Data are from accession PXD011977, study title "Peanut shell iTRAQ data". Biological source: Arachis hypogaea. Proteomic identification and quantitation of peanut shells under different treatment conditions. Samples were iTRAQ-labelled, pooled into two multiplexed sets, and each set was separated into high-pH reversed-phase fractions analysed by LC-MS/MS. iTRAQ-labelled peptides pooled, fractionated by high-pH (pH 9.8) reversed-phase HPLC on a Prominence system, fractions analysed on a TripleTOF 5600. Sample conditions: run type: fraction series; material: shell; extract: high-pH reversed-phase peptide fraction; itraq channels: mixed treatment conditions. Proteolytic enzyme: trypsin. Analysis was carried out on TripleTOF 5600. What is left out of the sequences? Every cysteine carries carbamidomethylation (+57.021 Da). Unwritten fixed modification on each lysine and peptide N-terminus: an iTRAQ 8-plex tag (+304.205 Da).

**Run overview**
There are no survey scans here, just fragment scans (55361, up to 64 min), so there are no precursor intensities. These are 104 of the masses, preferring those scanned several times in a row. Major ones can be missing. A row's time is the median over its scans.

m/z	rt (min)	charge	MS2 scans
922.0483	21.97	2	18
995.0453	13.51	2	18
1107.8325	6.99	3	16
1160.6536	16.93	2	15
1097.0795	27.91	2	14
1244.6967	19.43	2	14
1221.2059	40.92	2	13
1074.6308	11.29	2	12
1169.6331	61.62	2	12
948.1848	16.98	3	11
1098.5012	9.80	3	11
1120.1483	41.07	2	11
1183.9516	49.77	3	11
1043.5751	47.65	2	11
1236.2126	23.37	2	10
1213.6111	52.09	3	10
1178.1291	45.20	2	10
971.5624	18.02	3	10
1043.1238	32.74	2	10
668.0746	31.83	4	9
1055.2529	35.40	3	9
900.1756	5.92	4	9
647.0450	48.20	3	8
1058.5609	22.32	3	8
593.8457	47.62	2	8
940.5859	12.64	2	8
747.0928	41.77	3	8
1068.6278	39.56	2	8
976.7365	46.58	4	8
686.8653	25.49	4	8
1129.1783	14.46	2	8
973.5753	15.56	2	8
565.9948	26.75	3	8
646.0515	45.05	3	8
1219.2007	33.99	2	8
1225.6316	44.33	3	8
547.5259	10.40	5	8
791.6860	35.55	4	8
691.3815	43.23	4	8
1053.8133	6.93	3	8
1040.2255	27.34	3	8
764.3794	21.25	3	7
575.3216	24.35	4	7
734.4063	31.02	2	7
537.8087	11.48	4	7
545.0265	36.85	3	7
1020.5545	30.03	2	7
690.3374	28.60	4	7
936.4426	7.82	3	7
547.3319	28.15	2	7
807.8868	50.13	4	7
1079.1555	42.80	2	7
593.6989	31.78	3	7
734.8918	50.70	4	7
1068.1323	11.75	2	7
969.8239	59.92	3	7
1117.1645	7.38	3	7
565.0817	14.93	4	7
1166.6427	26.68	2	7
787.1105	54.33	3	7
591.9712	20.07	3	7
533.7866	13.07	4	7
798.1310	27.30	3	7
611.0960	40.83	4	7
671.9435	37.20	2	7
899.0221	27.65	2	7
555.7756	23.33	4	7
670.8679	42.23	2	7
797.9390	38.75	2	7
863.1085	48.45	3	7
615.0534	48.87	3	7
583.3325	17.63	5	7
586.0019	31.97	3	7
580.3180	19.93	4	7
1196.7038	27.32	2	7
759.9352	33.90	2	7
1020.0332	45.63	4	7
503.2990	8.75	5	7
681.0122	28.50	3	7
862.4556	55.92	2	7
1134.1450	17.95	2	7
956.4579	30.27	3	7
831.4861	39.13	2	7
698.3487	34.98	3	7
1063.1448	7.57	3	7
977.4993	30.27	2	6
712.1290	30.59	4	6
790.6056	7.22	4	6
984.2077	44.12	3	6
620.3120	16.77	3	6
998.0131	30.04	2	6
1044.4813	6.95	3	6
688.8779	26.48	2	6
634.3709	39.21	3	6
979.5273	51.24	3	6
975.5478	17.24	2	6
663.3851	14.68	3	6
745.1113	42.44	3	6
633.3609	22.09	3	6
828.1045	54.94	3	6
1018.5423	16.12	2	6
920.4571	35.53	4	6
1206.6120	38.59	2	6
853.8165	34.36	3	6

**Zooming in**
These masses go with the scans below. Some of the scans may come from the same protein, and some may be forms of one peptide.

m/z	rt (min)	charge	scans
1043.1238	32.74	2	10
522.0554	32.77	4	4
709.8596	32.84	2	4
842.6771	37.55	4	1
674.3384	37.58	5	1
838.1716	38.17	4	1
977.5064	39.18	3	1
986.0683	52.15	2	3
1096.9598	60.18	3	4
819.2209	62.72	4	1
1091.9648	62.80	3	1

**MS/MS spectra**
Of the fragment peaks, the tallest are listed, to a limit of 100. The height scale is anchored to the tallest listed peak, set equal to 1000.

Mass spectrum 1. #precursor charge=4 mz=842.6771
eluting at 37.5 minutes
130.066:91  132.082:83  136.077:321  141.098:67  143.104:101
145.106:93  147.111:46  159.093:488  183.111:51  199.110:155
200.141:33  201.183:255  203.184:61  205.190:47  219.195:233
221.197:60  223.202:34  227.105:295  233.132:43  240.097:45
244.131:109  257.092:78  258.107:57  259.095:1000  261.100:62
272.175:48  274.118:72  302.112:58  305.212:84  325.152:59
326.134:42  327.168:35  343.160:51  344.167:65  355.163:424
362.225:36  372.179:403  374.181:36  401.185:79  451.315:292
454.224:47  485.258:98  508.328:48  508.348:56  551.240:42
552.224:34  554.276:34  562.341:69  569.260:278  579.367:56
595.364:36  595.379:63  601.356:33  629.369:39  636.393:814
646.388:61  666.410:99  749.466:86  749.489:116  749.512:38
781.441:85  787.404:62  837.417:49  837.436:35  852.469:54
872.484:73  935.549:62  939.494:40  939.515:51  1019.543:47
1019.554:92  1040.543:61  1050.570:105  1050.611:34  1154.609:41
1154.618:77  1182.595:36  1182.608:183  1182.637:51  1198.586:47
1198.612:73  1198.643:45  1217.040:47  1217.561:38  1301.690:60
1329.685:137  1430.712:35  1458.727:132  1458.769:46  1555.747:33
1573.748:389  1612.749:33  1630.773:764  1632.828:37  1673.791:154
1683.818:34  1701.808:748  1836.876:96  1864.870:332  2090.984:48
Fragment assignments:
  136.077 Y immonium
  159.093 W immonium
  240.097 int(EQ-H2O)
  258.107 int(EQ)
  274.118 int(DW-CO)
  302.112 int(DW)
  305.212 intact tag
  343.160 int(QVD)
  451.315 y1
  454.224 int(PEQV)
  562.341 y2-NH3
  579.367 y2
  629.369 b3-NH3
  636.393 y3
  646.388 b3
  749.489 y4
  872.484 b5
  935.549 y5
  1019.554 b6
  1050.570 y6
  1154.618 a7
  1182.608 b7
  1301.690 a8
  1329.685 b8
  1458.727 b9
  1555.747 b10-H2O
  1573.748 b10
  1612.749 b11-H2O
  1630.773 b11
  1683.818 b12-H2O
  1701.808 b12
  1836.876 a13
  1864.870 b13
  2090.984 b15
Call: GQRPEFYFEDGAYPEQVDWIGQK
How sure: 99%
Not ruled out: -

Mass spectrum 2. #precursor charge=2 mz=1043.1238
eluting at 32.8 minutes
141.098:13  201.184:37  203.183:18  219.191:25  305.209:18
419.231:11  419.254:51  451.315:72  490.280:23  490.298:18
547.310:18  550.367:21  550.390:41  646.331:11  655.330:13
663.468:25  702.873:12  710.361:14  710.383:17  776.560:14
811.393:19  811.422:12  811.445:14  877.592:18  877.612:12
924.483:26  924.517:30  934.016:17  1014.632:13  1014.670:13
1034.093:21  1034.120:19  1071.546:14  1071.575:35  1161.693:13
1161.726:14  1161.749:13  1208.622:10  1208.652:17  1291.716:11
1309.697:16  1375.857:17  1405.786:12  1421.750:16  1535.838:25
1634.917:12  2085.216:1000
Fragment assignments:
  305.209 intact tag
  419.254 b1
  451.315 y1
  490.298 b2
  547.310 b3
  550.390 y2
  646.331 b9-H2O++
  663.468 y3
  702.873 b10-H2O++
  710.383 b4
  776.560 y4
  811.422 b5
  877.592 y5
  924.517 b6
  1014.670 y6
  1034.120 parent-H2O++
  1071.575 b7
  1161.726 y7
  1208.622 b8
  1309.697 b9
  1375.857 y9
  1535.838 b11
  1634.917 b12
  2085.216 parent
Call: NAGYTIFHTLIVK
How sure: 99%
Not ruled out: -

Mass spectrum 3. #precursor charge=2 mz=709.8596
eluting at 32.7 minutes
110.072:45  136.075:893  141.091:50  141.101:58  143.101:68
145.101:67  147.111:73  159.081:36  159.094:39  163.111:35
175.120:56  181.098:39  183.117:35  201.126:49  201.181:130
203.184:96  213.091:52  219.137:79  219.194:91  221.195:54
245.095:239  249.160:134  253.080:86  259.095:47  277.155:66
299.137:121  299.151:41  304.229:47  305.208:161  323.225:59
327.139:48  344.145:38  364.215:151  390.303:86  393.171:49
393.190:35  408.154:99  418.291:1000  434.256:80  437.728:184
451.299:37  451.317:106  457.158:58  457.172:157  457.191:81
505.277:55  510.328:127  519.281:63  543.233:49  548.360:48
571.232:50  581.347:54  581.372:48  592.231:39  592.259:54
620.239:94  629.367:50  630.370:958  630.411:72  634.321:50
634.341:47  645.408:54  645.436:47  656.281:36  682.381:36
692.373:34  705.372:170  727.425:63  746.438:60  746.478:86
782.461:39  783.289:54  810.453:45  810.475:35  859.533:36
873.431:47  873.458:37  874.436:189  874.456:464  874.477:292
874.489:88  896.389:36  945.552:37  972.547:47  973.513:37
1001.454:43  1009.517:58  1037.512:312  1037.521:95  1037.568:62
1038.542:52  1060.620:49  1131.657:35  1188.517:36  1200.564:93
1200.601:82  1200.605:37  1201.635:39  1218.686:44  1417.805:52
Fragment assignments:
  136.075 Y immonium
  201.126 y2-H2O
  219.137 y2
  305.208 intact tag
  390.303 a1
  408.154 int(PM(ox)Y)
  418.291 b1
  457.172 int(PDPM(ox))
  630.370 b3
  727.425 b4
  874.456 b5
  1037.521 b6
  1200.601 b7
Call: LPDPM(ox)YYIS
How sure: 95%
Not ruled out: -

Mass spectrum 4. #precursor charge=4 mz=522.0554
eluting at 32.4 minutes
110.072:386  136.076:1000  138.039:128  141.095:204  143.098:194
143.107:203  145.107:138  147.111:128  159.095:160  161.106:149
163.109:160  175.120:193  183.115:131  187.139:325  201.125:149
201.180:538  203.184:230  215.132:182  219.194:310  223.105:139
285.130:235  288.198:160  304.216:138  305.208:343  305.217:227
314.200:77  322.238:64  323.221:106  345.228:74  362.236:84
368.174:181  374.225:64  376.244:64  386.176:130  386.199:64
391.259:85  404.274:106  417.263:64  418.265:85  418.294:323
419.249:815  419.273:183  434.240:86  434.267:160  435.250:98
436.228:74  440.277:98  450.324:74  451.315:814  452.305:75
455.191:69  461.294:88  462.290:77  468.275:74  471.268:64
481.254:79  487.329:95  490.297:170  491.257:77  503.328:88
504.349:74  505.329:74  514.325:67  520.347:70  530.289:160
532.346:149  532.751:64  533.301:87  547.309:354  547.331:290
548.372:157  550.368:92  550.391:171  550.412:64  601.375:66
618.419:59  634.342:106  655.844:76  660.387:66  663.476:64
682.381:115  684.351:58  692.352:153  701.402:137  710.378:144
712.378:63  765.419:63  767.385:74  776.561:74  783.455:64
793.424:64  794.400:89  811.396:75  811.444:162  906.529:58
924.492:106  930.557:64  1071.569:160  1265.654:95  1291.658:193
The same neutral mass as scan 2, in a different charge state and at about the same time. The peaks in common include that scan's b2, b3, b4, b7, y1, y2, y3 and y4.
Fragment assignments:
  110.072 H immonium
  136.076 Y immonium
  391.259 a1
  419.249 b1
  451.315 y1
  462.290 a2
  490.297 b2
  530.289 b3-NH3
  547.309 b3
  550.391 y2
  663.476 y3
  682.381 a4
  710.378 b4
  776.561 y4
  793.424 b5-H2O
  794.400 b5-NH3
  924.492 b6
  1071.569 b7
  1291.658 b9-H2O
Call: NAGYTIFHTLIVK
How sure: 99%
Not ruled out: -

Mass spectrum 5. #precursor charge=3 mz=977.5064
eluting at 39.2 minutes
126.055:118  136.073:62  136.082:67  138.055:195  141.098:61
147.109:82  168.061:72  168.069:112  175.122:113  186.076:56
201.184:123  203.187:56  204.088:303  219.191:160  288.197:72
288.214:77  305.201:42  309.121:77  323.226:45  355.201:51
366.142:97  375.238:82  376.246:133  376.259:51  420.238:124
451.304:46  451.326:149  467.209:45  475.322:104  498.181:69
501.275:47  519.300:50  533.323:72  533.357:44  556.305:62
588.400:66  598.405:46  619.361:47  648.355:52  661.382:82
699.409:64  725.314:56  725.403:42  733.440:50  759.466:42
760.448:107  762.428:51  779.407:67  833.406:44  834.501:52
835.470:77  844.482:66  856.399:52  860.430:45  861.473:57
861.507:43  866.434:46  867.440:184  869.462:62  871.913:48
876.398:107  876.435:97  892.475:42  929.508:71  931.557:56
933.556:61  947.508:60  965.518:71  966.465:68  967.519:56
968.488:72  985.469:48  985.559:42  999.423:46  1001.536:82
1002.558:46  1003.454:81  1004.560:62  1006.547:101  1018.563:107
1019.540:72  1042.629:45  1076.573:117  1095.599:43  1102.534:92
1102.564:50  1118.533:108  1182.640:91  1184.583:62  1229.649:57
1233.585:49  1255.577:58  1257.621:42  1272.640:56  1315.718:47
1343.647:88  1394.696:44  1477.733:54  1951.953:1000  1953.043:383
Fragment assignments: no ion series assigned
Call: no reliable match

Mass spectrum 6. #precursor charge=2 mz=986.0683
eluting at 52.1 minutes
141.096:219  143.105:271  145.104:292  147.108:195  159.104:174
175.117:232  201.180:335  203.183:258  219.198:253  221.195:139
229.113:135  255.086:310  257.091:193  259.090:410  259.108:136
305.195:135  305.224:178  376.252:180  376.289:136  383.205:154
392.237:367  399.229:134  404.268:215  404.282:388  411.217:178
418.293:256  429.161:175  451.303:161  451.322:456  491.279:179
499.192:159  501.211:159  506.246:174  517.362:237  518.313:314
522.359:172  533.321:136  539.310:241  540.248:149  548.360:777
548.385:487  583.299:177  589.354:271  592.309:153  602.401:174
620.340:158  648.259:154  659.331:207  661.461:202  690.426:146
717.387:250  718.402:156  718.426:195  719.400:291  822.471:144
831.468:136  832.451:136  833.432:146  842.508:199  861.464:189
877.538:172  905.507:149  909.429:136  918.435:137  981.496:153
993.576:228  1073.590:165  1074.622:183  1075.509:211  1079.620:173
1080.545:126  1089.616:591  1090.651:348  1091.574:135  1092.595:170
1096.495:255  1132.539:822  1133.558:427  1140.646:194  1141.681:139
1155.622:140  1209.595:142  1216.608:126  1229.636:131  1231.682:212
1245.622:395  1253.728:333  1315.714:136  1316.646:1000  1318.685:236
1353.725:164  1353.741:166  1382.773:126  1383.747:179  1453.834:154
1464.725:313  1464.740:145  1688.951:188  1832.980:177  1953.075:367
Fragment assignments:
  175.117 y1
  376.289 a1
  404.282 b1
  589.354 b3
  718.402 b4
  993.576 y9
  1079.620 b7
  1140.646 y10
  1253.728 y11
  1382.773 y12
  1453.834 y13
Call: VNAELFTLTYGAIVR
How sure: 90%
Not ruled out: -

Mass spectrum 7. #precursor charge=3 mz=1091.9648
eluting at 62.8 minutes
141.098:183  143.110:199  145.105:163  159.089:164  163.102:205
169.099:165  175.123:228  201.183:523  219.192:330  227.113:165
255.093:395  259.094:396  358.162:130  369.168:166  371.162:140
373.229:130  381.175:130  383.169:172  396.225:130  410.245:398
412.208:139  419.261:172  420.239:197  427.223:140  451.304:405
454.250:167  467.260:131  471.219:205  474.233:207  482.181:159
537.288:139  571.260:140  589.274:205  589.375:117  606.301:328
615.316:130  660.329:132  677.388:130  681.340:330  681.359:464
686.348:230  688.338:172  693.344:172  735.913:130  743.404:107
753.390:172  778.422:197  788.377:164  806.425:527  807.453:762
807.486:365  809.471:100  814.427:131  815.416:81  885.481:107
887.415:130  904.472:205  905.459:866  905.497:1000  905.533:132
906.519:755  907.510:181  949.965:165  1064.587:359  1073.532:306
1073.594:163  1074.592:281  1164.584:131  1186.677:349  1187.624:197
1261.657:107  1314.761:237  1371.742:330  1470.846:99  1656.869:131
Fragment assignments:
  396.225 int(AVPQ)
  410.245 int(PAIQ)
  420.239 b1
  589.274 b3-NH3
  606.301 b3
  693.344 b4
  806.425 b5
  807.486 y4
  905.497 b6
  1064.587 y7
  1073.594 b8
  1186.677 b9
  1371.742 b11
  1470.846 b12
  1656.869 b14
Call: N(deam)ADSIVPAIQGVDALIILTSAVPQMK
How sure: 85%
Not ruled out: something else (prob. 15%)

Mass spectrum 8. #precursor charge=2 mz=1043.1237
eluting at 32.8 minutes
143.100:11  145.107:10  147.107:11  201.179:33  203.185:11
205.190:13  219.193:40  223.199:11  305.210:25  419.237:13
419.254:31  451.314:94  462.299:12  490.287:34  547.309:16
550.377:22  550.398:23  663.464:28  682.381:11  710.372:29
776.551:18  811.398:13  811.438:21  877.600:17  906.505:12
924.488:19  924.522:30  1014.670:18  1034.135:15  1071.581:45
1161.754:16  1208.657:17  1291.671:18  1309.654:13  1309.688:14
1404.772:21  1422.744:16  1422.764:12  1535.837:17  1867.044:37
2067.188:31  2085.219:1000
Same precursor as scan 2 and at about the same time. The peaks in common include scan 2's b9, b11, y1, y2, y3, y4, y5 and y6.
Fragment assignments:
  305.210 intact tag
  419.254 b1
  451.314 y1
  462.299 a2
  490.287 b2
  547.309 b3
  550.377 y2
  663.464 y3
  682.381 a4
  710.372 b4
  776.551 y4
  811.438 b5
  877.600 y5
  906.505 b6-H2O
  924.522 b6
  1014.670 y6
  1034.135 parent-H2O++
  1071.581 b7
  1208.657 b8
  1291.671 b9-H2O
  1309.688 b9
  1404.772 b10-H2O
  1422.764 b10
  1535.837 b11
  2085.219 parent
Call: NAGYTIFHTLIVK
How sure: 99%
Not ruled out: -

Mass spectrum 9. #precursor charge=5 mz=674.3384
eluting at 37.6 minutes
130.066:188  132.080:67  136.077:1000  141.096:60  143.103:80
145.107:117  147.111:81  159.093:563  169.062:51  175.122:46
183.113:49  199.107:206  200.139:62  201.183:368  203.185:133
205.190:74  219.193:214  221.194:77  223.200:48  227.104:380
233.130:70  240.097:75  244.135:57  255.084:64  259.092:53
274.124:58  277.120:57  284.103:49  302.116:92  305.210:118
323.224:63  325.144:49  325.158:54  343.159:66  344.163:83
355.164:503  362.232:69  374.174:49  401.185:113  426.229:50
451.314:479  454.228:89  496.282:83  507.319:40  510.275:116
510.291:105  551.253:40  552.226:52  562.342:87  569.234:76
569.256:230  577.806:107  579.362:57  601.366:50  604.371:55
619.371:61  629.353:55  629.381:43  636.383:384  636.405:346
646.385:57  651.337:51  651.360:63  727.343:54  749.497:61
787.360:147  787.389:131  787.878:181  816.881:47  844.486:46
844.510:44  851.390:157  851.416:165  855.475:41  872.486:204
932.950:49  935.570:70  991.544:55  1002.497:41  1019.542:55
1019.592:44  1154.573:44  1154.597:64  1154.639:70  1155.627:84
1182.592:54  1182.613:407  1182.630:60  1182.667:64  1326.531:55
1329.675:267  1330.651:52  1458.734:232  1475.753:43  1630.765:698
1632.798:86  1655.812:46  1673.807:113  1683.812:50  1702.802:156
The same neutral mass as scan 1, at another charge and at about the same time. Shared peaks include that scan's b7, b8, b9, b11, y1, y3, y4 and y5.
Fragment assignments:
  136.077 Y immonium
  159.093 W immonium
  305.210 intact tag
  343.159 int(QVD)
  362.232 b1
  451.314 y1
  454.228 int(PEQV)
  510.275 b6++
  562.342 y2-NH3
  569.256 int(PEQVD)
  619.371 y3-NH3
  636.405 y3
  646.385 b3
  749.497 y4
  787.389 b10++
  844.486 a5
  851.416 b12++
  855.475 b5-NH3
  872.486 b5
  932.950 b13++
  935.570 y5
  1019.542 b6
  1182.613 b7
  1329.675 b8
  1458.734 b9
  1630.765 b11
  1683.812 b12-H2O
Call: GQRPEFYFEDGAYPEQVDWIGQK
How sure: 99%
Not ruled out: -

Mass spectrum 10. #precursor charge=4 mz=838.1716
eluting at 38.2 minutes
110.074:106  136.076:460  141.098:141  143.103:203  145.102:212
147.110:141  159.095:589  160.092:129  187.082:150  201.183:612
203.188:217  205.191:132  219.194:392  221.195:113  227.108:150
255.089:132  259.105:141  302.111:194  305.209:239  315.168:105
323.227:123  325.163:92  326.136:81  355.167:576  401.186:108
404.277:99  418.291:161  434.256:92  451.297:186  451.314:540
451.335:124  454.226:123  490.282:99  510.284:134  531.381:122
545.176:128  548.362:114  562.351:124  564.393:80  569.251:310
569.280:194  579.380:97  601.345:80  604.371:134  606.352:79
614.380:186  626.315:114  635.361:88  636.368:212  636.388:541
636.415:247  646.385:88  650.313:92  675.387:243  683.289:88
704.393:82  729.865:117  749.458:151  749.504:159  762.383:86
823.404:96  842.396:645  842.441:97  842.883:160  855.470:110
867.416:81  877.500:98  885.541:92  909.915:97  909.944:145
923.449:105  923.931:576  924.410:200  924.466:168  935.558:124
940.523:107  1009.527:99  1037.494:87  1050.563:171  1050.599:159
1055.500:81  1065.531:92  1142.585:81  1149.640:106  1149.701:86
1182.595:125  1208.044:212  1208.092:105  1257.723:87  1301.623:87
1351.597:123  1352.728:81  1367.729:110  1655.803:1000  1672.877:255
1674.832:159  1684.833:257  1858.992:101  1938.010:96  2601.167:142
Compared with scan 9, the neutral mass is about 18.00 Da lighter. The peaks in common include that scan's b3, b6++, b7, y1 and y5. Shifted by that mass, divided by the ion's charge: scan 9's b13++ to 923.931.
Fragment assignments:
  136.076 Y immonium
  159.095 W immonium
  305.209 intact tag
  451.314 y1
  454.226 int(PEQV)
  490.282 b2
  510.284 b6++
  562.351 y2-NH3
  569.251 int(PEQVD)
  579.380 y2
  636.388 y3
  646.385 b3
  729.865 b9++
  842.396 b12++
  855.470 b5-NH3
  923.931 b13++
  935.558 y5
  1050.599 y6
  1149.640 y7
  1182.595 b7
  1208.044 b18++
  2601.167 b19
Call: GQRPEFYFED(-h2o)GAYPEQVDWIGQK
How sure: 85%
Not ruled out: something else (prob. 15%)

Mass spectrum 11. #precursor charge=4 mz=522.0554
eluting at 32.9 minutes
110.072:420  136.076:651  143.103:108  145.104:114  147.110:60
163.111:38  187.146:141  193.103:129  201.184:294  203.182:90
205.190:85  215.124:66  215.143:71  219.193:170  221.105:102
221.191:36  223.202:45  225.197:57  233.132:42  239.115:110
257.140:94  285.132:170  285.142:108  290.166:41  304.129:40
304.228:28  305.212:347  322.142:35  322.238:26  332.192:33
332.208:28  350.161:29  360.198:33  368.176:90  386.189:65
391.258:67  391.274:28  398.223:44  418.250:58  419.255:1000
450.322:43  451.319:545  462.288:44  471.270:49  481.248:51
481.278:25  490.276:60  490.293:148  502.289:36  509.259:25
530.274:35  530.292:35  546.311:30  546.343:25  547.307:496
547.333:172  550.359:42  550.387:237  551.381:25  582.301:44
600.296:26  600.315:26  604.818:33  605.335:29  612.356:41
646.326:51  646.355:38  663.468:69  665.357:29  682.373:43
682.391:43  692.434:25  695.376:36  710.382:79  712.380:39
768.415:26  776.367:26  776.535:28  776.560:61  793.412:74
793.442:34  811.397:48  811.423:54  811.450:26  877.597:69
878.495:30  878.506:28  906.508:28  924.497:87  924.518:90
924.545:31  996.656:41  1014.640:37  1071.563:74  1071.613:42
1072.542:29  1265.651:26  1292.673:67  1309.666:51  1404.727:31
The same precursor as scan 4. Shared peaks include scan 4's b2, b3, b4, b7, y1, y2, y3 and y4.
Fragment assignments:
  110.072 H immonium
  136.076 Y immonium
  221.105 int(HT-H2O)
  239.115 int(HT)
  257.140 int(FH-CO)
  285.132 int(FH)
  305.212 intact tag
  391.258 a1
  419.255 b1
  451.319 y1
  490.293 b2
  530.292 b3-NH3
  547.307 b3
  550.387 y2
  604.818 b8++
  663.468 y3
  710.382 b4
  768.415 b11++
  776.560 y4
  793.412 b5-H2O
  811.423 b5
  877.597 y5
  906.508 b6-H2O
  924.518 b6
  996.656 y6-H2O
  1071.563 b7
  1292.673 b9-NH3
  1309.666 b9
Call: NAGYTIFHTLIVK
How sure: 99%
Not ruled out: -

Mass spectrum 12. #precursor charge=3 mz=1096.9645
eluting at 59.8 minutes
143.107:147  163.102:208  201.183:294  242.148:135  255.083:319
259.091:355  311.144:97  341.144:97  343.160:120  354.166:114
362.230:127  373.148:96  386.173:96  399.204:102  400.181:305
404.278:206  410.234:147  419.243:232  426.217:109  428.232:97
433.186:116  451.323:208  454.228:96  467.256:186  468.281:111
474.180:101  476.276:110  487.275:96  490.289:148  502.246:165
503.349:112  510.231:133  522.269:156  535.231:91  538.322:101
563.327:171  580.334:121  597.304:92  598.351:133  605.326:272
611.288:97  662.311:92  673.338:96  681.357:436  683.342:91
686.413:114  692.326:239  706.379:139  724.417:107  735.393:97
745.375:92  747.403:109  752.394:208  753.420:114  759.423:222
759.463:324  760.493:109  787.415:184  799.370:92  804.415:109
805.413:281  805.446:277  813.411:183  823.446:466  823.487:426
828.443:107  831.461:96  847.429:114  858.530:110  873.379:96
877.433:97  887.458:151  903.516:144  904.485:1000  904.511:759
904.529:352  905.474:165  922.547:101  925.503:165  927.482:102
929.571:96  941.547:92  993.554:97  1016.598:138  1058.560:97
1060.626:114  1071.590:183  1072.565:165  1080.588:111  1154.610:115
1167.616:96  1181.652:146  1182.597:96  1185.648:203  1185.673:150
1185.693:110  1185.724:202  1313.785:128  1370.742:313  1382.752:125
Fragment assignments:
  451.323 y1
  490.289 b2
  598.351 y2
  605.326 b3
  759.463 y4-CH4SO
  787.415 b5-H2O
  805.446 b5
  858.530 y5-CH4SO
  904.511 b6
  922.547 y5
  929.571 y6-CH4SO
  993.554 y6
  1016.598 y7-CH4SO
  1080.588 y7
  1181.652 y8
  1185.673 b9
  1370.742 b11
Call: NADSIVPAIQGVDALIILTSAVPQM(ox)K
How sure: 90%
Not ruled out: -

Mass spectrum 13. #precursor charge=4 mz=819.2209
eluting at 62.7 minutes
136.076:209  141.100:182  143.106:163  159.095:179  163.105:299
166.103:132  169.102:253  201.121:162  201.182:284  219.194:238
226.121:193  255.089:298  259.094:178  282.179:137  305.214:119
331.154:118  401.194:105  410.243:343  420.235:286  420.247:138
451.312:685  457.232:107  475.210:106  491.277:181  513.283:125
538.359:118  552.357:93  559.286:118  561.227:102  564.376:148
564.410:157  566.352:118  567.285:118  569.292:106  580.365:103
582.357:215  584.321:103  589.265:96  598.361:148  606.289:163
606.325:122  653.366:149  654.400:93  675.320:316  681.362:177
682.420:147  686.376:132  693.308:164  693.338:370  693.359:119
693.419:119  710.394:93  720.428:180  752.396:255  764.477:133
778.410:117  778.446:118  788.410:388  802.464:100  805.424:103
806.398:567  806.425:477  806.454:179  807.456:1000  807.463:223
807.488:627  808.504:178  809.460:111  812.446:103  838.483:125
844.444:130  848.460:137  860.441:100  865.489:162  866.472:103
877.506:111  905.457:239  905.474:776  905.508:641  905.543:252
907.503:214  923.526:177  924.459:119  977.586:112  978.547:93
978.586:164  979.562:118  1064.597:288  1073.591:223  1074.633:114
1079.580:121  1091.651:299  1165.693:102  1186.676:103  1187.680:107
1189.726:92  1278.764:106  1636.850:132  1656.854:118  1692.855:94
Same neutral mass as scan 7, at another charge and at about the same time. The peaks in common include that scan's b1, b4, b5, b8, b9, b14 and y7.
Fragment assignments:
  282.179 int(PAI)
  305.214 intact tag
  420.235 b1
  451.312 y1
  491.277 b2
  582.357 y2
  675.320 b4-H2O
  693.338 b4
  788.410 b5-H2O
  806.425 b5
  807.463 y4
  905.474 b6
  977.586 y6
  1064.597 y7
  1073.591 b8
  1186.676 b9
  1187.680 b9 13C
  1278.764 y9
  1656.854 b14
Call: N(deam)ADSIVPAIQGVDALIILTSAVPQMK
How sure: 99%
Not ruled out: -

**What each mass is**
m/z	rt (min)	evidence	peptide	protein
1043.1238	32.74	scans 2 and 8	NAGYTIFHTLIVK	Stem 28 kDa glycoprotein (A0A444XCQ6)
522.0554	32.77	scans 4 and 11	NAGYTIFHTLIVK	Stem 28 kDa glycoprotein (A0A444XCQ6)
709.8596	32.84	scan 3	LPDPM(ox)YYIS	Stem 28 kDa glycoprotein (A0A444XCQ6)
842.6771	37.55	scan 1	GQRPEFYFEDGAYPEQVDWIGQK	NAD(P)-binding domain-containing protein (A0A445DGI7)
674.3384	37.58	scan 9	GQRPEFYFEDGAYPEQVDWIGQK	NAD(P)-binding domain-containing protein (A0A445DGI7)
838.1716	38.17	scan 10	GQRPEFYFED(-h2o)GAYPEQVDWIGQK	NAD(P)-binding domain-containing protein (A0A445DGI7)
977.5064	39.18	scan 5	not assigned	-
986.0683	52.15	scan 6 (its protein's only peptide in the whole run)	VNAELFTLTYGAIVR	Trafficking protein particle complex subunit (A0A445DZC1) (rests on one peptide)
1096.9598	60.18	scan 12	NADSIVPAIQGVDALIILTSAVPQM(ox)K	NAD(P)-binding domain-containing protein (A0A445DGI7)
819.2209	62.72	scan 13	N(deam)ADSIVPAIQGVDALIILTSAVPQMK	NAD(P)-binding domain-containing protein (A0A445DGI7)
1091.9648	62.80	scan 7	N(deam)ADSIVPAIQGVDALIILTSAVPQMK	NAD(P)-binding domain-containing protein (A0A445DGI7)

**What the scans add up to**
- Scans 1, 7, 9, 10, 12 and 13: 2 peptides of NAD(P)-binding domain-containing protein (Ahy_A04g019770, A0A445DGI7). These scans cover residues 123-148 and 156-178 of its 826 residues.
- Scans 2, 3, 4, 8 and 11: 2 peptides of Stem 28 kDa glycoprotein (Ahy_B09g095017, A0A444XCQ6). These scans cover residues 197-209 and 260-268 of its 268 residues.